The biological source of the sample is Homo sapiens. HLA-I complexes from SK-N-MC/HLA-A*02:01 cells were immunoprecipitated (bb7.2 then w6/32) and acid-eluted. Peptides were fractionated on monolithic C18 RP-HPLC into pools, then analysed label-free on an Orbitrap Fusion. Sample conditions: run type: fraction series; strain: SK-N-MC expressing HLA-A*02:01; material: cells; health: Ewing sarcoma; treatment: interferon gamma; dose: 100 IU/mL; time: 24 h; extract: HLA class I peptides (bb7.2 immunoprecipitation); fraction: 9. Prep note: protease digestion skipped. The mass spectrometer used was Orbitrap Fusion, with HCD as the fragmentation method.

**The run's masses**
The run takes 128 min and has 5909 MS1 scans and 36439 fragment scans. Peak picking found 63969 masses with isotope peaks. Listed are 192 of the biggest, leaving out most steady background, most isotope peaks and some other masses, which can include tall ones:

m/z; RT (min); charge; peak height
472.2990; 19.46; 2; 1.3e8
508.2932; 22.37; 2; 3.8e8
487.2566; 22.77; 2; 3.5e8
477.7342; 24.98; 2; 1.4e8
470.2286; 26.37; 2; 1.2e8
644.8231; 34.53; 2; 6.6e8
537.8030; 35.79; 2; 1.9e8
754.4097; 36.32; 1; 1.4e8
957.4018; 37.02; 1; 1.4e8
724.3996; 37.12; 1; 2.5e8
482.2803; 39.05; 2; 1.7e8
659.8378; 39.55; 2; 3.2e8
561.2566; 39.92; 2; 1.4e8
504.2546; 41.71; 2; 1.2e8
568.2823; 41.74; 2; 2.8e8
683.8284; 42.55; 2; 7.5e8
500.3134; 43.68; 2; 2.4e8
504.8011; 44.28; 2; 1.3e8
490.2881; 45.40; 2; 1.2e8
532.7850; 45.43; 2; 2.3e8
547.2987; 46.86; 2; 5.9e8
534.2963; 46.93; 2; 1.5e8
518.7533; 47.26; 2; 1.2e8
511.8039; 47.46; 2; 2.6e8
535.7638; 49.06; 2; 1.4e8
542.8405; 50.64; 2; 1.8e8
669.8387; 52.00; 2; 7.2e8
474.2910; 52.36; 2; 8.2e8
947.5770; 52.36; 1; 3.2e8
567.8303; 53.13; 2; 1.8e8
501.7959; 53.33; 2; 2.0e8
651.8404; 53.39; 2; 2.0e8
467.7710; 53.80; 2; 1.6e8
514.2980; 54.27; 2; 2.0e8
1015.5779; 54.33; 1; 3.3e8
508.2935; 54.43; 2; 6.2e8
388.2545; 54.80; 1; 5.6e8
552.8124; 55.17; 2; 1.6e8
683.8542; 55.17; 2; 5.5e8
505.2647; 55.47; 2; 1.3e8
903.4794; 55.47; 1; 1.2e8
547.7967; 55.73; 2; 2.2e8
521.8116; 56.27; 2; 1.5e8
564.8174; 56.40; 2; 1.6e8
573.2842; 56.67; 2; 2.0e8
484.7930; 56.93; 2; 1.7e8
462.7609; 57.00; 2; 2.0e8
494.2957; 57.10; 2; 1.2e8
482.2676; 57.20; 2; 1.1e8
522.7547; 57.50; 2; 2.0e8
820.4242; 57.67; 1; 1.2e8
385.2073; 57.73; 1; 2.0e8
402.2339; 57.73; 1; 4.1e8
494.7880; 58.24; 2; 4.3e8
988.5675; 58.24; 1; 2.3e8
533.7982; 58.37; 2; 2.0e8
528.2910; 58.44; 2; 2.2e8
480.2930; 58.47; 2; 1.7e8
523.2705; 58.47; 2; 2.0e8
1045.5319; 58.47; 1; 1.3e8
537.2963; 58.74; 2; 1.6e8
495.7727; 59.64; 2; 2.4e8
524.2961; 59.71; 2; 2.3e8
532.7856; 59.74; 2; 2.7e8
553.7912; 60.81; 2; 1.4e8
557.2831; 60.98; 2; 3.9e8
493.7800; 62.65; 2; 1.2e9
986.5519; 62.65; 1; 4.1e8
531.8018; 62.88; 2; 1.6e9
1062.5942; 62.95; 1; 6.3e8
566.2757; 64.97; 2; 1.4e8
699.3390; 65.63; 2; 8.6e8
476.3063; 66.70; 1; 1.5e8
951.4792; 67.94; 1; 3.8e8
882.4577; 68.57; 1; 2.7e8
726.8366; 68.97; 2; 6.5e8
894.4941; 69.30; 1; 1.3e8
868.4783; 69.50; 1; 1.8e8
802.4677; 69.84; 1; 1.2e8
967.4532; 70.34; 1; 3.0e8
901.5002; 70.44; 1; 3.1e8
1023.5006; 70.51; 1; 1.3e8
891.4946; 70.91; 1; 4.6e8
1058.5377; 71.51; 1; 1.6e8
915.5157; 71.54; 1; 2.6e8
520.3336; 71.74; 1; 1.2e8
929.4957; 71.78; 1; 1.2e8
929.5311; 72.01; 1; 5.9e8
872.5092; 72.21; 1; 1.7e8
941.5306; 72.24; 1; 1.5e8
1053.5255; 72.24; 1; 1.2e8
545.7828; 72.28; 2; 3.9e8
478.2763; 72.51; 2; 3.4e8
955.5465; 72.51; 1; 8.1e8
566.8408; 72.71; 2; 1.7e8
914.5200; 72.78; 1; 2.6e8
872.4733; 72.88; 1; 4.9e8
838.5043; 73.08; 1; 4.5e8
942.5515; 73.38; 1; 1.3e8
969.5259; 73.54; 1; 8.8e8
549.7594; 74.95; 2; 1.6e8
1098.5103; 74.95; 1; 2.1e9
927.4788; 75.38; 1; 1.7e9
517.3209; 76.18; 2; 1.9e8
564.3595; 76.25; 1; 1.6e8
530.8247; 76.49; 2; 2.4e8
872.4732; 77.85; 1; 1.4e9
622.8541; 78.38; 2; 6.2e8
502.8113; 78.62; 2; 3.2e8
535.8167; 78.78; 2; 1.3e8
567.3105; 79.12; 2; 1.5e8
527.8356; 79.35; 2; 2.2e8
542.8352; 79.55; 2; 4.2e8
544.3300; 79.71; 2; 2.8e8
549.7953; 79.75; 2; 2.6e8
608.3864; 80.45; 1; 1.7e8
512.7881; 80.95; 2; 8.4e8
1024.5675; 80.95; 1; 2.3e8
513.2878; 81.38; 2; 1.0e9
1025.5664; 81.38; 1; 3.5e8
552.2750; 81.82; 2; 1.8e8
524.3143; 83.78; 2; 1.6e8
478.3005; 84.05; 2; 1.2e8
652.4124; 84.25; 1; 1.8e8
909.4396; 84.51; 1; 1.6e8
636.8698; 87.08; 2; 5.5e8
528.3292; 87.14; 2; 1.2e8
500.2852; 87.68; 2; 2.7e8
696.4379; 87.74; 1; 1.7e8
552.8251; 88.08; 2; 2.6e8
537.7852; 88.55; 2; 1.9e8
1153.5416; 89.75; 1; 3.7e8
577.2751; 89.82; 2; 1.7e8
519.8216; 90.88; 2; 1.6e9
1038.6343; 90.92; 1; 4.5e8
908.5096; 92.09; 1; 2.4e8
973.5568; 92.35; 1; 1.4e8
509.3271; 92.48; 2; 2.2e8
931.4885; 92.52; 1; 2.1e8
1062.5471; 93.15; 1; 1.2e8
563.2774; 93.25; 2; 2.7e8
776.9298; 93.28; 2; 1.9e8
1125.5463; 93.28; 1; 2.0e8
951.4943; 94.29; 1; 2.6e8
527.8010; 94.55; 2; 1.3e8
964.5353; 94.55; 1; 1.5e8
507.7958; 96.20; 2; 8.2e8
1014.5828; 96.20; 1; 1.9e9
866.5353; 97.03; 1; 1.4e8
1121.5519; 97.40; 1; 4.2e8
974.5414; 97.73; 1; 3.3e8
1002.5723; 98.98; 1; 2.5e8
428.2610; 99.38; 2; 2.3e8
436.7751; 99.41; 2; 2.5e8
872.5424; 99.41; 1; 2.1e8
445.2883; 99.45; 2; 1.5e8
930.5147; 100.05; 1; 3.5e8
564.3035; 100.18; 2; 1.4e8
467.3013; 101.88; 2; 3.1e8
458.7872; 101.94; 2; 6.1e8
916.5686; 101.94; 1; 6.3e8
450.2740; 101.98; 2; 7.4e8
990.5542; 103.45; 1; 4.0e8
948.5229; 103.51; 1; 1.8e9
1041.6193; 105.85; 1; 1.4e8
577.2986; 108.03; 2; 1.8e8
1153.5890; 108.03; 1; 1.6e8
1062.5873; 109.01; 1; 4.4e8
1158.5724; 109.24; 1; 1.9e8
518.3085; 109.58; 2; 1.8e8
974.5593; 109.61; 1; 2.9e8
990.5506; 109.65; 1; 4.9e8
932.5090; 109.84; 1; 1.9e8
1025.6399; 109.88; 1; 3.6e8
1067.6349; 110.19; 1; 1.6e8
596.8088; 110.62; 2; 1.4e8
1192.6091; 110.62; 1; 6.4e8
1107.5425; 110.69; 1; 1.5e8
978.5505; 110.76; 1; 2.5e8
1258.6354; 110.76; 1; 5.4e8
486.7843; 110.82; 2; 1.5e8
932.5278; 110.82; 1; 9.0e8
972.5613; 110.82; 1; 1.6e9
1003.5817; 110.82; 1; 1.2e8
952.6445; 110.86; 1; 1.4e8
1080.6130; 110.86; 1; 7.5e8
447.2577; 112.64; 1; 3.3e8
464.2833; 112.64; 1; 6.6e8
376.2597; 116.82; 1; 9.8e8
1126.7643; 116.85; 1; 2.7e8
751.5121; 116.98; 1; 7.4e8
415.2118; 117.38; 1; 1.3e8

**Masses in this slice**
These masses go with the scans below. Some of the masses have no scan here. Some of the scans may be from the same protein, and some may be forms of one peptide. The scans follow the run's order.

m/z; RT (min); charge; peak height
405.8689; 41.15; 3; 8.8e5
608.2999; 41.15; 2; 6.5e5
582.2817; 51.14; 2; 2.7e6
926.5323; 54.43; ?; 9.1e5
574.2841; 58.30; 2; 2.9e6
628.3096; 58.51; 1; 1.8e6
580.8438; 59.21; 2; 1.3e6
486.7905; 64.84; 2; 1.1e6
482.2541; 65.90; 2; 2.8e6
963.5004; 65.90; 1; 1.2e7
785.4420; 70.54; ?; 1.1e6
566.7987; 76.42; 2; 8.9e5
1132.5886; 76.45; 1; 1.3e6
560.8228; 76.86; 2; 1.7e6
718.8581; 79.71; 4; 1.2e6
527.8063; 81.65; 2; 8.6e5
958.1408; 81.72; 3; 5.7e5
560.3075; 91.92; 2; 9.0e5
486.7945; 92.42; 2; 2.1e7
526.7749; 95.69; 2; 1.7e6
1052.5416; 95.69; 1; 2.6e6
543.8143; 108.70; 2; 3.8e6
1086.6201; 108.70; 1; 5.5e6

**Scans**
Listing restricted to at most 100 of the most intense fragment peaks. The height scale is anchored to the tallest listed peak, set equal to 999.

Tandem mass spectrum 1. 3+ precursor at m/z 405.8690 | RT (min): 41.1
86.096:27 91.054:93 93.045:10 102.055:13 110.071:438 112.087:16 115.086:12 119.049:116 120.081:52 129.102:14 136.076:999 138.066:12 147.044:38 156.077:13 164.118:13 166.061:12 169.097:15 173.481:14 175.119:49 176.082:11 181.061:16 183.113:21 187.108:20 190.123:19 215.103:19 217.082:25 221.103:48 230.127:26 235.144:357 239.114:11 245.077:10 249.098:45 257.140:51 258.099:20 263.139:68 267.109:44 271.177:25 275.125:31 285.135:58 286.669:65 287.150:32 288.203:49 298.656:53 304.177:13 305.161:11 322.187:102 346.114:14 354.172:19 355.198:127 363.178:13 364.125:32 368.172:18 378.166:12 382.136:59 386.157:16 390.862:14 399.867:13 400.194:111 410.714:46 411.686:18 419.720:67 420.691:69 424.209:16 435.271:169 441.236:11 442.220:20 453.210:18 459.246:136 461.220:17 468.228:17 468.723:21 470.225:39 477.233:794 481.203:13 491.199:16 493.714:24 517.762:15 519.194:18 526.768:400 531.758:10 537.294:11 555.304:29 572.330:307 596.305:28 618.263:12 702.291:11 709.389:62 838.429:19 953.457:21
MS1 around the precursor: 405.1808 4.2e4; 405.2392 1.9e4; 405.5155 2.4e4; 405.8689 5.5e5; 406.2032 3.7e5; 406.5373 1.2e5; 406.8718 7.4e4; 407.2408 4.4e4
ID: YVDEHHFRL - secure, 99%
From: tRNA pseudouridine synthase Pus10 (PUS10, Q3MIT2)
Explained peaks: imm(Y) = 136.08 | y7²⁺ = 477.23 | imm(H) = 110.07 | y8²⁺ = 526.77 | a2 = 235.14 | y4 = 572.33 | y3 = 435.27 | y5²⁺ = 355.20 | precursor-NH3³⁺ = 400.19 | b2 = 263.14 | y6²⁺ = 419.72 | y4²⁺ = 286.67 | y5 = 709.39 | internal DEH = 382.14 | internal HF = 285.14 | imm(F) = 120.08 | internal HF-CO = 257.14 | y2 = 288.20 | y6-H2O²⁺ = 410.71 | internal EH-H2O = 249.10 | internal EH = 267.11 | internal DEH-H2O = 364.13 | internal HH = 275.13 | y4-NH3 = 555.30 | imm(L/I) = 86.10 | internal DE-CO = 217.08 | y2-NH3 = 271.18 | y7-NH3²⁺ = 468.72 | y7 = 953.46 | internal VD-CO = 187.11 | y6 = 838.43 | internal VD = 215.10 | internal DEHH = 519.19 | y7-H2O²⁺ = 468.23 | imm(R-NH3) = 112.09 | y8-H2O²⁺ = 517.76 | imm(E) = 102.06 | precursor-H2O³⁺ = 399.87 | internal FR = 304.18 | internal VDEH = 481.20 | b3 = 378.17 | internal EH-CO = 239.11 | internal HFR = 441.24 | internal DE = 245.08

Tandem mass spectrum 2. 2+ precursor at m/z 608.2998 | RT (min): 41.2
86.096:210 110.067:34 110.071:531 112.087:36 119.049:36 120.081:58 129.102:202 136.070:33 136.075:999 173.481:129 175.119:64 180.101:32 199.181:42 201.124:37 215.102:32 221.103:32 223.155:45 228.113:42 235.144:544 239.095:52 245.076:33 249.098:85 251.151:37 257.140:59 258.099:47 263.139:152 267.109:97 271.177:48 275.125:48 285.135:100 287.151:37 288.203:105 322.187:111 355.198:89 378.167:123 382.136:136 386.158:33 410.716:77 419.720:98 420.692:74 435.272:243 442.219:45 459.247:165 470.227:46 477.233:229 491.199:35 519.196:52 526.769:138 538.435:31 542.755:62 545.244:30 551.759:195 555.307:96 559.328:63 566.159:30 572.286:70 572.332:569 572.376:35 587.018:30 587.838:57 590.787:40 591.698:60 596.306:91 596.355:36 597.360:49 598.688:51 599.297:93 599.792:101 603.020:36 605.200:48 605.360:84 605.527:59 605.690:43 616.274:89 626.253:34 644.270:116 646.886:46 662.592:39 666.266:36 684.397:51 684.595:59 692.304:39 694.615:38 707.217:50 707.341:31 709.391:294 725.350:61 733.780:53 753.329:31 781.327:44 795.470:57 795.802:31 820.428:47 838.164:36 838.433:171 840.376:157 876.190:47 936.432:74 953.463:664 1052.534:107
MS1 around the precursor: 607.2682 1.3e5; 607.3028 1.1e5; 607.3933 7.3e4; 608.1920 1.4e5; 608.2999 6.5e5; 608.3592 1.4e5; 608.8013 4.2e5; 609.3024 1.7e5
Same neutral mass as scan 1, at another charge and at about the same time. The peaks in common include that scan's y4, y5, y5²⁺, y6, y6²⁺, y7, y7²⁺ and y8²⁺.
ID: YVDEHHFRL - secure, 99%
From: tRNA pseudouridine synthase Pus10 (PUS10, Q3MIT2)
Explained peaks: imm(Y) = 136.08 | y7 = 953.46 | y4 = 572.33 | a2 = 235.14 | imm(H) = 110.07 | y5 = 709.39 | y3 = 435.27 | y7²⁺ = 477.23 | imm(L/I) = 86.10 | y6 = 838.43 | b2 = 263.14 | y8²⁺ = 526.77 | internal DEH = 382.14 | b3 = 378.17 | b5 = 644.27 | y8 = 1052.53 | y2 = 288.20 | precursor-NH3²⁺ = 599.79 | internal HF = 285.14 | y6²⁺ = 419.72 | internal EH = 267.11 | y4-NH3 = 555.31 | precursor-H2O²⁺ = 599.30 | y5²⁺ = 355.20 | a5 = 616.27 | internal EH-H2O = 249.10 | y6-H2O²⁺ = 410.72 | y7-NH3 = 936.43 | b8²⁺ = 542.76 | internal HF-CO = 257.14 | imm(F) = 120.08 | internal DEHH = 519.20 | y2-NH3 = 271.18 | internal HH = 275.13 | y6-H2O = 820.43 | b6 = 781.33 | imm(R-NH3) = 112.09 | b5-H2O = 626.25 | internal DE = 245.08 | internal VD = 215.10 | a6 = 753.33

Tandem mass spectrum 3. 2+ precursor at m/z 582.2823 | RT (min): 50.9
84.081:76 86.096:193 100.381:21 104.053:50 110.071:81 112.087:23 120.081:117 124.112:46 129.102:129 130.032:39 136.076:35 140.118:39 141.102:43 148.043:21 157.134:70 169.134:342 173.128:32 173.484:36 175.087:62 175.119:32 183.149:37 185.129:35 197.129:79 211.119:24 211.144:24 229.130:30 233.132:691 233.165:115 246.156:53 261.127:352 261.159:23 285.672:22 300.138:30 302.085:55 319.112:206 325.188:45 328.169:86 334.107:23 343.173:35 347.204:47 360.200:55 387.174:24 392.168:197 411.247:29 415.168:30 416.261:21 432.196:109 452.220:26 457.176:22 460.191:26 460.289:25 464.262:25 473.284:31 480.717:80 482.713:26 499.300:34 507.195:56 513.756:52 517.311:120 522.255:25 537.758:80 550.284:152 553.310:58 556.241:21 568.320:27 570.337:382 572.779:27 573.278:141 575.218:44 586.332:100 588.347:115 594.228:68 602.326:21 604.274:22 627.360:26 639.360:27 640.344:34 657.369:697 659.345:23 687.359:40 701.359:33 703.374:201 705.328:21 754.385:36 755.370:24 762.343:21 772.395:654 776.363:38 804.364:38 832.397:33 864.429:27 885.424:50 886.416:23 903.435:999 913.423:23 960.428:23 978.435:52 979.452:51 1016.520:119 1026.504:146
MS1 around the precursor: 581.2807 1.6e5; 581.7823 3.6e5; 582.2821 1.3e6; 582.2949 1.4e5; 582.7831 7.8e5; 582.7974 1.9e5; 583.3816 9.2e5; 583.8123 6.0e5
ID: M[+15.9949]LMDSPLNRA - secure, 99%
From: Ribosomal RNA small subunit methyltransferase NEP1 (EMG1, Q92979)
Explained peaks: y8 = 903.44 | y6 = 657.37 | a2 = 233.13 | y7 = 772.40 | y5 = 570.34 | b2 = 261.13 | b3 = 392.17 | imm(L/I) = 86.10 | precursor-CH4SO²⁺ = 550.28 | precursor-H2O²⁺ = 573.28 | y9 = 1016.52 | b3-CH4SO = 328.17 | b9²⁺ = 537.76 | b2-CH4SO = 197.13 | b5 = 594.23 | y5-NH3 = 553.31 | b4 = 507.20 | y3 = 360.20 | y2 = 246.16 | y8-H2O = 885.42 | imm(M) = 104.05 | internal PLN = 325.19 | b7 = 804.36 | internal PL-CO = 183.15 | y7-H2O = 754.39 | y3-NH3 = 343.17 | y6-NH3 = 640.34 | y4 = 473.28 | y2-NH3 = 229.13 | y6-H2O = 639.36 | y8²⁺ = 452.22 | y7-NH3 = 755.37 | internal PL = 211.14 | internal MDS = 334.11 | y8-NH3 = 886.42 | imm(R-NH3) = 112.09 | y5²⁺ = 285.67

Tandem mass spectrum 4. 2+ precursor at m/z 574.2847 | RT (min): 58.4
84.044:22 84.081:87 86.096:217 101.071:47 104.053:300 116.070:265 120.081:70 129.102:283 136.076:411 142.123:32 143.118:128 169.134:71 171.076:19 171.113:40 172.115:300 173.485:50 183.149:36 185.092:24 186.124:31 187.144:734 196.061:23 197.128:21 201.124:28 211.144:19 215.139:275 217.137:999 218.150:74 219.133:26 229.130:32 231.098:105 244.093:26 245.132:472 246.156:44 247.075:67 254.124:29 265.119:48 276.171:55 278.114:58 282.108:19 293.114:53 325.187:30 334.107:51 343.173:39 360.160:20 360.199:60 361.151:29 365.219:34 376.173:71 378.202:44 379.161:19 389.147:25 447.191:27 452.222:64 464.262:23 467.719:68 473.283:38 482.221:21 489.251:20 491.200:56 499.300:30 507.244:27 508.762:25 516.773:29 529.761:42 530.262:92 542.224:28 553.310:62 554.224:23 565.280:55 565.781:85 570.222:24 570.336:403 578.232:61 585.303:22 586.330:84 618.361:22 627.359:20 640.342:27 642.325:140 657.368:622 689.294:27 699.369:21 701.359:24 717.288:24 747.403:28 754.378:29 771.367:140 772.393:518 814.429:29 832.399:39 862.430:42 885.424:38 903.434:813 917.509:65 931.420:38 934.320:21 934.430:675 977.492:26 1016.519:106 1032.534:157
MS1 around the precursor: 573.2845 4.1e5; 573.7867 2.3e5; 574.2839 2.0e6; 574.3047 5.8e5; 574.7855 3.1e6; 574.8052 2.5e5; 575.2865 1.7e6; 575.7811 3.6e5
Compared with scan 3, this peptide measures about 16.00 Da lighter. The peaks in common include scan 3's y3, y4, y5, y6, y7, y8, y8²⁺ and y9. Shifted by that mass, divided by the ion's charge: scan 3's b2 to 245.13, b3 to 376.17, b4 to 491.20, b5 to 578.23, b9²⁺ to 529.76.
ID: MLMDSPLNRA - secure, 99%
From: Ribosomal RNA small subunit methyltransferase NEP1 (EMG1, Q92979)
Explained peaks: a2 = 217.14 | y8 = 903.43 | y6 = 657.37 | y7 = 772.39 | b2 = 245.13 | y5 = 570.34 | imm(M) = 104.05 | imm(L/I) = 86.10 | y9 = 1016.52 | b3 = 376.17 | internal MD = 247.08 | y8²⁺ = 452.22 | y5-NH3 = 553.31 | b5 = 578.23 | y3 = 360.20 | b4 = 491.20 | precursor-H2O²⁺ = 565.28 | internal MDS = 334.11 | y2 = 246.16 | b9²⁺ = 529.76 | y3-NH3 = 343.17 | y8-H2O = 885.42 | y4 = 473.28 | internal PL-CO = 183.15 | y2-NH3 = 229.13 | internal PLN = 325.19 | y7-H2O = 754.38 | internal LMDS = 447.19 | y6-NH3 = 640.34 | y9²⁺ = 508.76 | internal SP = 185.09 | internal LMD = 360.16 | internal PL = 211.14
Probable second peptide in the scan: TLYEGGYFKA (2+), giving b2 = 215.14 | y2 = 218.15 | y3 = 365.22 | b3 = 378.20 | b4 = 507.24 | y5 = 585.30 | y6 = 642.33 | y7 = 771.37 | b8 = 931.42 | y8 = 934.43

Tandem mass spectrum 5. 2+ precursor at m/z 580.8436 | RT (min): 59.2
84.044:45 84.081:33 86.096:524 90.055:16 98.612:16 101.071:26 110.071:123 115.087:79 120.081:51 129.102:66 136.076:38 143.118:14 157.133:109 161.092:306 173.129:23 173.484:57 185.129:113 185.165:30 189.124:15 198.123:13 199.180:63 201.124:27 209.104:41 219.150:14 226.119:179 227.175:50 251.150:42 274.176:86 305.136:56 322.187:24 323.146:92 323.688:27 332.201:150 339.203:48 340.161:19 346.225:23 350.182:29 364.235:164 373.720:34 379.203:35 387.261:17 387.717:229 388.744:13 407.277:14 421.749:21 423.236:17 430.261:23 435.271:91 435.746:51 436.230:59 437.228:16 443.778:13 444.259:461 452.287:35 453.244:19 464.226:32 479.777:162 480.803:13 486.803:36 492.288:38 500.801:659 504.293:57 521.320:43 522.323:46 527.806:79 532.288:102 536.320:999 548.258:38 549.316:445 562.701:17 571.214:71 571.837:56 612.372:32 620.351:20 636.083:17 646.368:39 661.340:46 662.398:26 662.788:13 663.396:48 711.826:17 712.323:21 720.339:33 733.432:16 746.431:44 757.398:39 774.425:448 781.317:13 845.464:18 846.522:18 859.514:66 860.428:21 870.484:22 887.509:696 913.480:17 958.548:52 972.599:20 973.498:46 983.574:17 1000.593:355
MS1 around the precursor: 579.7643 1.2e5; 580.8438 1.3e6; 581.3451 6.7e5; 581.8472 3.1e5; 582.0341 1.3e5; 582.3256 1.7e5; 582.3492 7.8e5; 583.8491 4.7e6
ID: ILHANPQLLAA - secure, 99%
From: Histone acetyltransferase p300 (EP300, Q09472)
Explained peaks: b10²⁺ = 536.32 | b8 = 887.51 | b9²⁺ = 500.80 | imm(L/I) = 86.10 | b8²⁺ = 444.26 | b7 = 774.43 | b5 = 549.32 | b9 = 1000.59 | y2 = 161.09 | b7²⁺ = 387.72 | internal PQ = 226.12 | b3 = 364.24 | imm(H) = 110.07 | internal LA = 185.13 | internal LA-CO = 157.13 | b5-NH3 = 532.29 | internal HAN = 323.15 | b4 = 435.27 | y3 = 274.18 | b10-NH3²⁺ = 527.81 | a8 = 859.51 | a2 = 199.18 | internal LHAN = 436.23 | precursor-H2O²⁺ = 571.84 | b8-NH3²⁺ = 435.75 | b2 = 227.18 | internal PQL = 339.20 | imm(Q-NH3) = 84.04 | a7 = 746.43 | a5 = 521.32 | internal LH = 251.15 | internal HA = 209.10 | b6 = 646.37 | b7-NH3 = 757.40 | b9-NH3²⁺ = 492.29 | b7-NH3²⁺ = 379.20 | internal PQLL = 452.29 | y6 = 612.37 | b6²⁺ = 323.69 | imm(Q) = 101.07 | internal LHA = 322.19 | b3-H2O = 346.23 | b8-NH3 = 870.48 | a9 = 972.60 | internal NPQ = 340.16 | internal NPQL = 453.24 | b9-NH3 = 983.57 | y4 = 387.26 | y1 = 90.06 | a4 = 407.28 | internal PQ-CO = 198.12

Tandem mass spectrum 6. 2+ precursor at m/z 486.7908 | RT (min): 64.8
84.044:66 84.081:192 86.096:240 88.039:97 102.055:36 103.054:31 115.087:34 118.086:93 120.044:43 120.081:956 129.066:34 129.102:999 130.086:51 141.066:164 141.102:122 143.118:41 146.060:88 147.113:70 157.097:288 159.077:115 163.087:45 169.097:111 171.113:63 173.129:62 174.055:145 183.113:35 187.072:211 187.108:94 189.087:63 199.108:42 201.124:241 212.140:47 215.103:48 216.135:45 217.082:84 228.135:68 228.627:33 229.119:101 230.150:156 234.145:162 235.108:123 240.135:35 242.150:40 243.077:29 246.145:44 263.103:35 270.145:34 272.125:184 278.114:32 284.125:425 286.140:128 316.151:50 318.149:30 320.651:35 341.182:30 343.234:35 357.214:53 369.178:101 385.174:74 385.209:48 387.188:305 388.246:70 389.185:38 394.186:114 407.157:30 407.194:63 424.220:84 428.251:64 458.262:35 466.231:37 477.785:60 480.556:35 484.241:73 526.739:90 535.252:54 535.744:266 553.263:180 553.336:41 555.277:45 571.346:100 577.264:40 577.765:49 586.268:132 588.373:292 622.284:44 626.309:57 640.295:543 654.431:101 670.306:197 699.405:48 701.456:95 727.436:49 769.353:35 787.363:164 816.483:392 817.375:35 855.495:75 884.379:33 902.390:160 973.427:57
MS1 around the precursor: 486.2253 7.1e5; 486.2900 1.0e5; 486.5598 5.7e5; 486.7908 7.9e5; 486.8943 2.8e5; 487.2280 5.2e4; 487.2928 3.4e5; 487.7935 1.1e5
ID: GVDITKIQV - secure, 99%
From: Zinc finger CCCH domain-containing protein 11A (ZC3H11A, O75152) (or a close relative)
Explained peaks: a2 = 129.10 | y7 = 816.48 | y5 = 588.37 | b2 = 157.10 | imm(L/I) = 86.10 | imm(K-NH3) = 84.08 | b3 = 272.13 | y2-NH3 = 229.12 | y5-NH3 = 571.35 | imm(D) = 88.04 | y6 = 701.46 | y1 = 118.09 | b8 = 855.50 | y2-H2O = 228.14 | imm(Q-NH3) = 84.04 | b8²⁺ = 428.25 | precursor-H2O²⁺ = 477.79 | a4 = 357.21 | b7 = 727.44 | b4 = 385.21 | y2 = 246.15 | internal ITK = 343.23 | internal DITK = 458.26

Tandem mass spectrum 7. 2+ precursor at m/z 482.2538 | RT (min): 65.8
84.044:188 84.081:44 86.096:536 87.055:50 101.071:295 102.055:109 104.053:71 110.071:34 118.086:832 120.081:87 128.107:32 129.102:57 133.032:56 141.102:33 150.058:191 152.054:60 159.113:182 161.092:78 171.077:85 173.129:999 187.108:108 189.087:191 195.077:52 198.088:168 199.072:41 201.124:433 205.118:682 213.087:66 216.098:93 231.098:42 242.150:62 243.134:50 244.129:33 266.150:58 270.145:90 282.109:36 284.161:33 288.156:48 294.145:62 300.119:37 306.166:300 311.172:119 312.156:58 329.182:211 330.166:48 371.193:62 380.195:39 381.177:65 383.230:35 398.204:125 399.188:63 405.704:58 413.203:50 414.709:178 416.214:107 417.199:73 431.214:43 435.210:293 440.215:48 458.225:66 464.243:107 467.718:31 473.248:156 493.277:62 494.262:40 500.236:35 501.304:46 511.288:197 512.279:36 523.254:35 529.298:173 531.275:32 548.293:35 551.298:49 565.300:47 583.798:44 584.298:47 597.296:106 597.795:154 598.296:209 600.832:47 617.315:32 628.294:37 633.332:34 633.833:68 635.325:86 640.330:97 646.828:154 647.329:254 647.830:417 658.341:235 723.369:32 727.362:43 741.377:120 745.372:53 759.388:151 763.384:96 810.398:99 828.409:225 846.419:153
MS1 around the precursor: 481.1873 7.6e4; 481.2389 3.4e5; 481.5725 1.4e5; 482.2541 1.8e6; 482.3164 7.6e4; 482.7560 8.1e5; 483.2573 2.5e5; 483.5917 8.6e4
ID: SLQSLETSV - secure, 99%
From: Plasma membrane calcium-transporting ATPase 4 (ATP2B4, P23634)
Explained peaks: a2 = 173.13 | y1 = 118.09 | y2 = 205.12 | imm(L/I) = 86.10 | b2 = 201.12 | y3 = 306.17 | imm(Q) = 101.07 | y4 = 435.21 | b6 = 658.34 | b8-H2O = 828.41 | b3 = 329.18 | b5-H2O = 511.29 | internal TS = 189.09 | imm(E-H2O) = 84.04 | b5 = 529.30 | internal QS-H2O = 198.09 | precursor-H2O²⁺ = 473.25 | b8 = 846.42 | b7 = 759.39 | b4-H2O = 398.20 | b7-H2O = 741.38 | b3-H2O = 311.17 | imm(E) = 102.06 | y2-H2O = 187.11 | b4 = 416.21 | b6-H2O = 640.33 | y7 = 763.38 | internal QS = 216.10 | y6 = 635.33 | internal TS-H2O = 171.08 | internal TS-CO = 161.09 | y4-H2O = 417.20 | internal ET-H2O = 213.09 | internal QSLE = 458.23 | b4-NH3 = 399.19 | internal LQ = 242.15 | b3-NH3 = 312.16 | y7-H2O = 745.37 | internal LE = 243.13 | y3-H2O = 288.16 | internal SLE = 330.17 | a5 = 501.30 | internal SLET = 431.21 | internal ET = 231.10 | y5 = 548.29 | y6-H2O = 617.32

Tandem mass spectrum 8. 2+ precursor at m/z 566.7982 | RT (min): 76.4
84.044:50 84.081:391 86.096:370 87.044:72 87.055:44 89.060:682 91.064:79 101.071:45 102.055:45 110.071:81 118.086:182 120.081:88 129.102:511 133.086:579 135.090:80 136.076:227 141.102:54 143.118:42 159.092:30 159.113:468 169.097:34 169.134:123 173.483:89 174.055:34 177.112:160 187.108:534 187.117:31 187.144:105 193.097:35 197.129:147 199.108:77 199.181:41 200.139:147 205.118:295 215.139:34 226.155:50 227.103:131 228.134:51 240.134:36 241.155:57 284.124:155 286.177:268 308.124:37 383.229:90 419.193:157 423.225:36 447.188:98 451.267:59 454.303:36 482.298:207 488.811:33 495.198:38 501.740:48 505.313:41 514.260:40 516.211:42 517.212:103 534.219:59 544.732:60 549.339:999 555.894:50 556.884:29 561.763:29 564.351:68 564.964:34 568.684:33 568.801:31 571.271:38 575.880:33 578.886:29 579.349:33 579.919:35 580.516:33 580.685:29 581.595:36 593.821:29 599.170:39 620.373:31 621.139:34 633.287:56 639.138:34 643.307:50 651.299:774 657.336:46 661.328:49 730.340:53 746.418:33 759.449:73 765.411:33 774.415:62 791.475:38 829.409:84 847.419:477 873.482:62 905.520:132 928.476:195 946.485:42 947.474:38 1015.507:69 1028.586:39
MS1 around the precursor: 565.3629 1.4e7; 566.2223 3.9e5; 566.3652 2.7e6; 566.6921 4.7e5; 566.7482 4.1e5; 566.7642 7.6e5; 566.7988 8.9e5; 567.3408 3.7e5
ID: SVVPVPEGYSV - secure, 99%
From: Adipose-secreted signaling protein (ADISSP, Q9GZN8)
Explained peaks: y6 = 651.30 | b2 = 187.11 | y8 = 847.42 | a2 = 159.11 | y2 = 205.12 | b3 = 286.18 | imm(Y) = 136.08 | b5 = 482.30 | b9 = 928.48 | y1 = 118.09 | internal PEG = 284.12 | internal PEGY = 447.19 | b4 = 383.23 | y8-H2O = 829.41 | b10 = 1015.51 | internal PEGYS = 534.22 | y6-H2O = 633.29 | internal PVPEGY = 643.31 | imm(E-H2O) = 84.04 | imm(E) = 102.06 | y9 = 946.49 | internal GYS = 308.12 | internal PVPE = 423.23 | a5 = 454.30 | b2-H2O = 169.10 | b6 = 579.35 | b8 = 765.41

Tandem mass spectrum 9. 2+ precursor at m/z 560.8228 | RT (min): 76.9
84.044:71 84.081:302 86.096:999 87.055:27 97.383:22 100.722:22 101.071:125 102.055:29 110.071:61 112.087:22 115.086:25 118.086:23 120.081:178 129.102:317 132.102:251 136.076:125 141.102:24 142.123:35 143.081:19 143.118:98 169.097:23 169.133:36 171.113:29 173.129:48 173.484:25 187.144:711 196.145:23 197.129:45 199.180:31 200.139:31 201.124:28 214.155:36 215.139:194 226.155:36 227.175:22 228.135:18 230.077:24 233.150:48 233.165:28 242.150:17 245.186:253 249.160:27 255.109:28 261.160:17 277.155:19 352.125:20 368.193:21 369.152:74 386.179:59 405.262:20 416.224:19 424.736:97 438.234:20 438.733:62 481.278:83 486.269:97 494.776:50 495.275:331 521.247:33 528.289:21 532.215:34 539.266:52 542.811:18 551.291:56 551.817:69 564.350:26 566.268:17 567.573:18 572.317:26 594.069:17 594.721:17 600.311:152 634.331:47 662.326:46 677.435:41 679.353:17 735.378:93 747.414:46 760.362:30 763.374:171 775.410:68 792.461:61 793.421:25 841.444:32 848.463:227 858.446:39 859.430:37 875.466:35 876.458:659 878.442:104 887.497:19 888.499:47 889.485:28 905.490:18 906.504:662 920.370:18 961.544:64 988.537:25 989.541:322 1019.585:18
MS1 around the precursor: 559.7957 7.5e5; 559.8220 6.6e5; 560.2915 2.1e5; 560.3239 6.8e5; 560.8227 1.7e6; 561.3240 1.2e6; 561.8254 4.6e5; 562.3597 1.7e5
ID: TLNDRYLLL - secure, 99%
From: Serine/threonine-protein kinase tousled-like 2 (TLK2, Q86UE8)
Explained peaks: imm(L/I) = 86.10 | a2 = 187.14 | y7 = 906.50 | b7 = 876.46 | b8²⁺ = 495.28 | b8 = 989.54 | y2 = 245.19 | y1 = 132.10 | a7 = 848.46 | b2 = 215.14 | b6 = 763.37 | b5 = 600.31 | imm(Y) = 136.08 | b8-H2O²⁺ = 486.27 | a6 = 735.38 | precursor-H2O²⁺ = 551.82 | a8 = 961.54 | b7²⁺ = 438.73 | y6 = 792.46 | internal NDR = 386.18 | y7-H2O = 888.50 | b2-H2O = 197.13 | y5 = 677.44 | b7-H2O = 858.45 | b7-NH3 = 859.43 | internal LN-CO = 200.14 | y7-NH3 = 889.49 | internal YL-CO = 249.16 | imm(N) = 87.06 | a5 = 572.32 | internal ND = 230.08 | imm(R-NH3) = 112.09 | y2-H2O = 227.18 | internal YL = 277.16 | y8 = 1019.59 | internal LN = 228.14

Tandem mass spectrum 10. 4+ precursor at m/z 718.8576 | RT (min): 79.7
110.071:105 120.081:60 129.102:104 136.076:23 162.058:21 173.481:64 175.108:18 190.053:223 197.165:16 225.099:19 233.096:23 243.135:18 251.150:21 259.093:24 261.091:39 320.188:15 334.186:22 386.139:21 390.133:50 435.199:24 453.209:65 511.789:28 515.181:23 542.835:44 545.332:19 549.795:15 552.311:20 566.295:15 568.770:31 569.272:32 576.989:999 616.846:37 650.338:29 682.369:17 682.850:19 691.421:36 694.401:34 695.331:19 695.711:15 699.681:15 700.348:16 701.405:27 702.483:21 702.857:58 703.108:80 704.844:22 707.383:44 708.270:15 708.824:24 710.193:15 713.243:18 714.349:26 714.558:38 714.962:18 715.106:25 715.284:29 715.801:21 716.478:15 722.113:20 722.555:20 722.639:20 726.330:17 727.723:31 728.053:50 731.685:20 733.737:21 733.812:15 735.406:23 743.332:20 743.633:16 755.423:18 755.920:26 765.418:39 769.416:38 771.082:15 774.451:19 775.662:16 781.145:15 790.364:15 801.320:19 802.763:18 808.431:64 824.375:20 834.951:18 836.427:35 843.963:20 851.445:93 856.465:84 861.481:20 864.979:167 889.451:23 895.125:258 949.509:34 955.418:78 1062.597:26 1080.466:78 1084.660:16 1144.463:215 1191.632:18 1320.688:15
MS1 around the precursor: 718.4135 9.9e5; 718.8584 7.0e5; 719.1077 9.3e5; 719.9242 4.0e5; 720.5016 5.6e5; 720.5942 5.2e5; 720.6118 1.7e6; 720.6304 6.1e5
ID: [+42.0106]-M[+15.9949]MEELHSLDPRRQELLEARFTGVG - probable, 90% / [+42.0106]-MM[+15.9949]EELHSLDPRRQELLEARFTGVG - outside chance, 5%
From: Serine/threonine-protein kinase tousled-like 2 (TLK2, Q86UE8)
Explained peaks (top candidate): y15³⁺ = 576.99 | y23³⁺ = 895.13 | b1 = 190.05 | b9 = 1144.46 | y15²⁺ = 864.98 | imm(H) = 110.07 | y22³⁺ = 851.45 | y15-NH3²⁺ = 856.47 | precursor-CH4SO⁴⁺ 13C = 703.11 | b9-CH4SO = 1080.47 | internal HSLD = 453.21 | y21³⁺ = 808.43 | imm(F) = 120.08 | precursor-CH4SO⁴⁺ = 702.86 | y19³⁺ 13C = 728.05 | internal MEE = 390.13 | y7 = 707.38 | internal ME = 261.09 | y20³⁺ = 765.42 | y8 = 836.43 | y9 = 949.51 | y19³⁺ = 727.72 | precursor-H2O⁴⁺ = 714.35 | y10 = 1062.60 | internal EE = 259.09 | internal ME-CO = 233.10 | b4-CH4SO = 515.18 | a1 = 162.06 | b3-CH4SO = 386.14 | internal LH = 251.15 | internal HS = 225.10 | y11 = 1191.63 | internal EL = 243.14 | y2 = 175.11

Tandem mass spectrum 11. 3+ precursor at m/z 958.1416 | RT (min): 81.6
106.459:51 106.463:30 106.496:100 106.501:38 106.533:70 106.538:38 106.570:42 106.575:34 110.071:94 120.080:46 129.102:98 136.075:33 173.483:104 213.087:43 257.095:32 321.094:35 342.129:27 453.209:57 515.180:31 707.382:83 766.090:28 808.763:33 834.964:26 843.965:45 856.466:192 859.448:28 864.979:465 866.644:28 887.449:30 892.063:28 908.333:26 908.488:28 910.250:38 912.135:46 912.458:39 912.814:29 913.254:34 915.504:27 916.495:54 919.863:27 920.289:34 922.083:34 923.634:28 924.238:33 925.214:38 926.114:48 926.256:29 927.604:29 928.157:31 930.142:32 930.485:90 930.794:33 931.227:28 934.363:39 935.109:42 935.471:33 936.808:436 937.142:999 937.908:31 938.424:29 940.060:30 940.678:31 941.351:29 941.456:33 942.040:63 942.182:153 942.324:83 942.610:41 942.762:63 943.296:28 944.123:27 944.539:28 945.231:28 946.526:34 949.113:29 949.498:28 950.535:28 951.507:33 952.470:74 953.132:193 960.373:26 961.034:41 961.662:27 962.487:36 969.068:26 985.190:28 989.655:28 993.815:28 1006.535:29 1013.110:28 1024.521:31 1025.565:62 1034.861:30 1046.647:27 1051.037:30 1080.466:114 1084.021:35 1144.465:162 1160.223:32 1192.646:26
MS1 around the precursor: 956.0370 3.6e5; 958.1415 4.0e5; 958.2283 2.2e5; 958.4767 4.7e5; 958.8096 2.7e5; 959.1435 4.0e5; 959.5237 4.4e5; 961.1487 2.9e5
ID: [+42.0106]-M[+15.9949]MEELHSLDPRRQELLEARFTGVG - uncertain, 40% / [+42.0106]-MM[+15.9949]EELHSLDPRRQELLEARFTGVG - outside chance, 20% / something else - uncertain, 40%
From: Serine/threonine-protein kinase tousled-like 2 (TLK2, Q86UE8), if the peptide is right
Explained peaks (top candidate): precursor-CH4SO³⁺ 13C = 937.14 | y15²⁺ = 864.98 | precursor-CH4SO³⁺ = 936.81 | y15-NH3²⁺ = 856.47 | b9 = 1144.47 | b9-CH4SO = 1080.47 | imm(H) = 110.07 | y7 = 707.38 | precursor-NH3³⁺ = 952.47 | imm(F) = 120.08 | b2 = 321.09 | b2-CH4SO = 257.10 | b4-CH4SO = 515.18

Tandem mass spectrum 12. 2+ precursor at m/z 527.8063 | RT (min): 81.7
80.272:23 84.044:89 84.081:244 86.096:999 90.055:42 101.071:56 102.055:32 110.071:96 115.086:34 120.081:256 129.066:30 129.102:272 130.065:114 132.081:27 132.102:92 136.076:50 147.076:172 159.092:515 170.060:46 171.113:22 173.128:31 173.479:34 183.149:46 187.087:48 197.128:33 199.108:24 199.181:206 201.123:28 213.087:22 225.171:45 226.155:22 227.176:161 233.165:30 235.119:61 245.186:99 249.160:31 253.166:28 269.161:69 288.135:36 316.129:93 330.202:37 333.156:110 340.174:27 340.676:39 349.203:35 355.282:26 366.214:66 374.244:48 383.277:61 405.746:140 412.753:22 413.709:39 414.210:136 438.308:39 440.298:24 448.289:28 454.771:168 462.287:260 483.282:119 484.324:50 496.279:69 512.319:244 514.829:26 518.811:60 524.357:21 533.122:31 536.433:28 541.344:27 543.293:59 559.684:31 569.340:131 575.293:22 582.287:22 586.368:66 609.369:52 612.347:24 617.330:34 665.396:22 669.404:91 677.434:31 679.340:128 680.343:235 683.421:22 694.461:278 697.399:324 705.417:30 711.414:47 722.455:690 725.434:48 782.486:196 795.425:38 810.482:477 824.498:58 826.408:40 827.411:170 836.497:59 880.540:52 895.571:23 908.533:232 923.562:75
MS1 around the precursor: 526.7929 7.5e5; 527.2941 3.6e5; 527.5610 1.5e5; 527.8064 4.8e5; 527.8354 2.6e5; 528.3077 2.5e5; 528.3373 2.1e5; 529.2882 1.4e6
ID: RLLEPLWGA - secure, 99%
From: Transmembrane protein 115 (TMEM115, Q12893)
Explained peaks: imm(L/I) = 86.10 | b6 = 722.46 | imm(W) = 159.09 | a6 = 694.46 | b4 = 512.32 | b7 = 908.53 | y2 = 147.08 | b7²⁺ = 454.77 | b8²⁺ = 483.28 | y3 = 333.16 | imm(E-H2O) = 84.04 | b3 = 383.28 | y5 = 543.29 | b5 = 609.37 | a7 = 880.54 | a4 = 484.32 | y1 = 90.06 | imm(E) = 102.06 | y2-H2O = 129.07 | b2-NH3 = 253.17 | a3 = 355.28

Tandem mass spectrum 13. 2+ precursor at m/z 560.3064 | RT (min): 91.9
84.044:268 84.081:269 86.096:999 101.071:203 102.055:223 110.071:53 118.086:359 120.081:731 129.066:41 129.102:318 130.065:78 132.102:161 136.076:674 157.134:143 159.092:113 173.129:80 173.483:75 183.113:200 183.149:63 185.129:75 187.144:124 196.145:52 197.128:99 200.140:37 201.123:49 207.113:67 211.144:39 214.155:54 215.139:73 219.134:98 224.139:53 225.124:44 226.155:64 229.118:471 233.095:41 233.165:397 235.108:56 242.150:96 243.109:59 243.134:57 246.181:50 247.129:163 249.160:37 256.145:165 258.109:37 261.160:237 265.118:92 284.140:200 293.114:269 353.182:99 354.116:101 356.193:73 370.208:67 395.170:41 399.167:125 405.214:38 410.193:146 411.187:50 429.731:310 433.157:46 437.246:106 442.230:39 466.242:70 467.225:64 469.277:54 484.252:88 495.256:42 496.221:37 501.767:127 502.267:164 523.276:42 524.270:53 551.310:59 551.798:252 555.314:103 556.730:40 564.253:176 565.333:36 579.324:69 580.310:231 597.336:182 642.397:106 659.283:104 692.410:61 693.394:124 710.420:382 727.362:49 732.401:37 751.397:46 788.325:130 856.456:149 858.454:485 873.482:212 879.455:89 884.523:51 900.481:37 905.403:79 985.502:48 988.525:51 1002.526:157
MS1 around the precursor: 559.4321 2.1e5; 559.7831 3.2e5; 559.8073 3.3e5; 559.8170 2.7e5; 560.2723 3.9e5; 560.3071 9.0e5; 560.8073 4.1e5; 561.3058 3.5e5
ID: QLQNLLYEV - secure, 99%
From: THO complex subunit 5 (THOC5, Q13769)
Explained peaks: imm(L/I) = 86.10 | imm(Y) = 136.08 | y2-H2O = 229.12 | b6 = 710.42 | y1 = 118.09 | internal YE = 293.11 | imm(E-H2O) = 84.04 | precursor-NH3²⁺ = 551.80 | b5-NH3 = 580.31 | imm(E) = 102.06 | b7 = 873.48 | a1 = 101.07 | b5 = 597.34 | y2 = 247.13 | b8 = 1002.53 | b7-NH3 = 856.46 | y3 = 410.19 | b6-NH3 = 693.39 | b3-NH3 = 353.18 | b2 = 242.15 | internal YE-CO = 265.12 | b4 = 484.25 | internal LQN = 356.19 | b4-H2O = 466.24 | b5-H2O = 579.32 | b3 = 370.21 | b4-NH3 = 467.23 | b6-H2O = 692.41 | internal QN = 243.11 | a2 = 214.16 | internal LQNL = 469.28 | b2-H2O = 224.14 | b8-NH3 = 985.50 | b2-NH3 = 225.12 | y4 = 523.28

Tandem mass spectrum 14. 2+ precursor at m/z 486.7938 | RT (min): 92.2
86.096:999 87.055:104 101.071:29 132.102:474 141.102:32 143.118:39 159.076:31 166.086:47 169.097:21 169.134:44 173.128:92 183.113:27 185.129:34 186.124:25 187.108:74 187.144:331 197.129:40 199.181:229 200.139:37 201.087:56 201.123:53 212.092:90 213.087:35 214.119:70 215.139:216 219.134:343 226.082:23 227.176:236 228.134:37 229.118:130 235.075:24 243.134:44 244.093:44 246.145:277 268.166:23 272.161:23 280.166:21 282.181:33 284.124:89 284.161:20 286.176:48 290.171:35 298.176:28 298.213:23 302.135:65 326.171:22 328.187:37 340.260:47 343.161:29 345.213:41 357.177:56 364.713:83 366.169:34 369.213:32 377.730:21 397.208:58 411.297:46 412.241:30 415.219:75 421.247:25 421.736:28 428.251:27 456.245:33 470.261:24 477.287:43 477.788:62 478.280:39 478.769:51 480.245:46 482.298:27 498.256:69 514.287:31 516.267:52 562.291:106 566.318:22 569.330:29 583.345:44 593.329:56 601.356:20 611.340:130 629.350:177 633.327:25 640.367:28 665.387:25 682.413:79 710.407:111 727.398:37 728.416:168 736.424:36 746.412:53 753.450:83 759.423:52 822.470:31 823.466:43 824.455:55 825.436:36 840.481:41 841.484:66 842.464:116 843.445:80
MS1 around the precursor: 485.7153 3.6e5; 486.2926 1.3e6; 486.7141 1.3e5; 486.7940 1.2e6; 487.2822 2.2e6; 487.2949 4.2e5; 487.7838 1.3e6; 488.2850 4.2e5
ID: ILLAPVSM[+15.9949]L - uncertain, 50% / ILLAPVM[+15.9949]SL - outside chance, 20% / something else - outside chance, 30%
From: WD repeat-containing protein 18 (WDR18, Q9BV38), if the peptide is right
Explained peaks (top candidate): imm(L/I) = 86.10 | y1 = 132.10 | b2 = 227.18 | a2 = 199.18 | y5 = 562.29 | y7-CH4SO = 682.41 | b8 = 841.48 | precursor-H2O²⁺ = 477.79 | y7 = 746.41 | b3 = 340.26 | b4 = 411.30 | precursor-NH3²⁺ = 478.28 | y3 = 366.17 | internal LAP = 282.18 | y6-CH4SO = 569.33 | y6 = 633.33 | internal LLA = 298.21 | internal APV = 268.17 | internal PVS = 284.16
Probable second peptide in the scan: TLAETLVNL (2+), giving b2 = 215.14 | y2 = 246.15 | b3 = 286.18 | y3 = 345.21 | b4 = 415.22 | b5 = 516.27 | b6 = 629.35 | b7 = 728.42 | y7 = 759.42 | b8 = 842.46

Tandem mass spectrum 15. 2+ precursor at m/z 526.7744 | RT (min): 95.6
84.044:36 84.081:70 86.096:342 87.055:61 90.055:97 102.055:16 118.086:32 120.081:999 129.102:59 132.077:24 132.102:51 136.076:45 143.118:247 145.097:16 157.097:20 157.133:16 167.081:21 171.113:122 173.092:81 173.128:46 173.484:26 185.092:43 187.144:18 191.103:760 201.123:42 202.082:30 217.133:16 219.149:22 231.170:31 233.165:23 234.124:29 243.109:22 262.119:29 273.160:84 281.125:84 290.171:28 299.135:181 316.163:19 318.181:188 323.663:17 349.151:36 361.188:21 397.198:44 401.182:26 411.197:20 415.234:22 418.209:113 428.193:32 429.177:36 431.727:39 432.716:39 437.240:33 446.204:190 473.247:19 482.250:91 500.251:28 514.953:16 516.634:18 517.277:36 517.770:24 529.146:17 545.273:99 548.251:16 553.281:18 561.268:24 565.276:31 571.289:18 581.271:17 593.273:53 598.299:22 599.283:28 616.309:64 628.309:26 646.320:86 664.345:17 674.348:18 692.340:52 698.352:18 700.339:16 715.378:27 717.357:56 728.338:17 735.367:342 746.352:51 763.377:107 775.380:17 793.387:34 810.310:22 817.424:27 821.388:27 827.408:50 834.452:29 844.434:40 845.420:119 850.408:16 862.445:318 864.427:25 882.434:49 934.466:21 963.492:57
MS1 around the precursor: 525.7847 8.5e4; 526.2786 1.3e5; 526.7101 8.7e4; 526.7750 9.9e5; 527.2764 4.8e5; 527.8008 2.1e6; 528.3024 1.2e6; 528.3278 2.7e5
ID: GLFPSNFVTA - secure, 99%
From: Signal transducing adapter molecule 1 (STAM, Q92783)
Explained peaks: imm(F) = 120.08 | y2 = 191.10 | imm(L/I) = 86.10 | y7 = 735.37 | b8 = 862.45 | a2 = 143.12 | internal FPSN = 446.20 | b3 = 318.18 | internal PSN = 299.14 | b2 = 171.11 | b8-NH3 = 845.42 | b7 = 763.38 | internal PSNFV = 545.27 | y1 = 90.06 | internal PSNFVT = 646.32 | internal PSN-H2O = 281.13 | y2-H2O = 173.09 | b6 = 616.31 | imm(N) = 87.06 | b9 = 963.49 | y7-H2O = 717.36 | b7-NH3 = 746.35 | y8 = 882.43 | internal VT-CO = 173.13 | internal PS = 185.09 | internal VT = 201.12 | b8-H2O = 844.43 | internal SNF = 349.15 | y4 = 437.24 | internal SN = 202.08 | internal NF = 262.12 | internal NF-CO = 234.12 | a8 = 834.45 | b6-NH3 = 599.28 | y3 = 290.17 | y8-H2O = 864.43 | precursor-H2O²⁺ = 517.77 | b4 = 415.23 | b6-H2O = 598.30 | internal PS-H2O = 167.08 | internal NFV = 361.19 | internal PS-CO = 157.10

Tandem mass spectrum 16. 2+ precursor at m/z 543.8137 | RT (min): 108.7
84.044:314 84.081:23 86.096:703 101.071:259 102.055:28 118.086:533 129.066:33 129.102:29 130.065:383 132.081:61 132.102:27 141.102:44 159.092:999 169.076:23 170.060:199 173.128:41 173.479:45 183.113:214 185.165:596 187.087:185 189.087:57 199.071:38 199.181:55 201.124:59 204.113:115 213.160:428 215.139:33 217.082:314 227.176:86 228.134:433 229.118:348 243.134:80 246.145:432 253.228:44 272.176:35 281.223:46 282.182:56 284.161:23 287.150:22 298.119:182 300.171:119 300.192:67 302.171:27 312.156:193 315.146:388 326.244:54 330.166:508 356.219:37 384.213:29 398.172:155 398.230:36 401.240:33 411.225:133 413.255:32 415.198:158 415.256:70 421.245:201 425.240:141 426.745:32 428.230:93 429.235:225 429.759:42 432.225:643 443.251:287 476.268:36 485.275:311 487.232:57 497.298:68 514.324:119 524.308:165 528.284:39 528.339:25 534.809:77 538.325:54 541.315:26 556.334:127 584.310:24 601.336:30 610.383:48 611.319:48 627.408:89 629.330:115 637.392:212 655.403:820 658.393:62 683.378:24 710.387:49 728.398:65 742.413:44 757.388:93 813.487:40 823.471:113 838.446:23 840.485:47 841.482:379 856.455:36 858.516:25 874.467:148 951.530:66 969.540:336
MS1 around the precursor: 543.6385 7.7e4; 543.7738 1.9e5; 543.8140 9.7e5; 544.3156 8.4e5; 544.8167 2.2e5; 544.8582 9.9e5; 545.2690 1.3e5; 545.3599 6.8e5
ID: VLSELLWQV - secure, 99%
From: Ubiquitin carboxyl-terminal hydrolase 9X (USP9X, Q93008) (or a close relative)
Explained peaks: imm(W) = 159.09 | b6 = 655.40 | imm(L/I) = 86.10 | y3 = 432.23 | a2 = 185.17 | y1 = 118.09 | internal LSE = 330.17 | y2-H2O = 228.13 | y2 = 246.15 | b2 = 213.16 | internal WQ = 315.15 | b7 = 841.48 | y2-NH3 = 229.12 | b8 = 969.54 | internal SE = 217.08 | imm(E-H2O) = 84.04 | internal LSEL = 443.25 | imm(Q) = 101.07 | b4 = 429.24 | internal LS-H2O = 183.11 | b6-H2O = 637.39 | internal LSE-H2O = 312.16 | b5-H2O = 524.31 | y3-NH3 = 415.20 | y7 = 874.47 | b4-H2O = 411.23 | internal LW = 300.17 | b7-H2O = 823.47 | internal LWQ = 428.23 | a6 = 627.41 | internal LL = 227.18 | internal EL = 243.13 | precursor-H2O²⁺ = 534.81 | b3 = 300.19 | b8-H2O = 951.53 | y5 = 658.39 | internal LS = 201.12 | internal SE-CO = 189.09 | b3-H2O = 282.18 | internal LL-CO = 199.18 | internal LS-CO = 173.13 | a7 = 813.49 | y4-NH3 = 528.28 | internal SE-H2O = 199.07 | internal ELL = 356.22 | y7-H2O = 856.46 | internal LW-CO = 272.18 | internal EL-CO = 215.14 | a4 = 401.24 | internal LLW = 413.26 | imm(E) = 102.06 | internal LLWQ = 541.32 | internal WQ-CO = 287.15

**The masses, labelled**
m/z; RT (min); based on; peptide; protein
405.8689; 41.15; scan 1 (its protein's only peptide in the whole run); YVDEHHFRL; PUS10 (rests on one peptide)
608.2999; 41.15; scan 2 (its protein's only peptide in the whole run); YVDEHHFRL; PUS10 (rests on one peptide)
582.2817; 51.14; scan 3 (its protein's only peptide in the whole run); M[+15.9949]LMDSPLNRA; EMG1 (rests on one peptide)
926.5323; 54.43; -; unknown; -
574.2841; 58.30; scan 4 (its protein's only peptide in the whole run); MLMDSPLNRA; EMG1 (rests on one peptide)
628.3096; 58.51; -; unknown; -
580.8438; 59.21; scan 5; ILHANPQLLAA; EP300
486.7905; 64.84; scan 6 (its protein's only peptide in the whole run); GVDITKIQV; ZC3H11A (or a close relative) (rests on one peptide)
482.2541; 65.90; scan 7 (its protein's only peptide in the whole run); SLQSLETSV; ATP2B4 (rests on one peptide)
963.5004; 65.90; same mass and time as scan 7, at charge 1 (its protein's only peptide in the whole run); SLQSLETSV; ATP2B4 (rests on one peptide)
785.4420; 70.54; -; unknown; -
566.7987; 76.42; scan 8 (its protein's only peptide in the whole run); SVVPVPEGYSV; ADISSP (rests on one peptide)
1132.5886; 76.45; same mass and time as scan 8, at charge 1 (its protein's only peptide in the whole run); SVVPVPEGYSV; ADISSP (rests on one peptide)
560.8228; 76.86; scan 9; TLNDRYLLL; TLK2
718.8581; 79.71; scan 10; [+42.0106]-M[+15.9949]MEELHSLDPRRQELLEARFTGVG (site uncertain); TLK2
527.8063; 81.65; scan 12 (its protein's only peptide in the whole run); RLLEPLWGA; TMEM115 (rests on one peptide)
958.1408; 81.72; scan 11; [+42.0106]-M[+15.9949]MEELHSLDPRRQELLEARFTGVG (only a guess); TLK2, if the peptide is right
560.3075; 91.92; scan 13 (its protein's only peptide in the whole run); QLQNLLYEV; THOC5 (rests on one peptide)
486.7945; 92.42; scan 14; ILLAPVSM[+15.9949]L (uncertain); WDR18, if the peptide is right
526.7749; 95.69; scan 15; GLFPSNFVTA; STAM
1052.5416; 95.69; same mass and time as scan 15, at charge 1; GLFPSNFVTA; STAM
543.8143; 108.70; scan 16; VLSELLWQV; USP9X (or a close relative)
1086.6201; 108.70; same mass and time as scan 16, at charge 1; VLSELLWQV; USP9X (or a close relative)

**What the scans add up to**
- Scans 9 and 10: 2 peptides of Serine/threonine-protein kinase tousled-like 2 (TLK2, Q86UE8). These scans cover residues 1-24 and 457-465 of its 772 residues. Scan 11 may belong here too.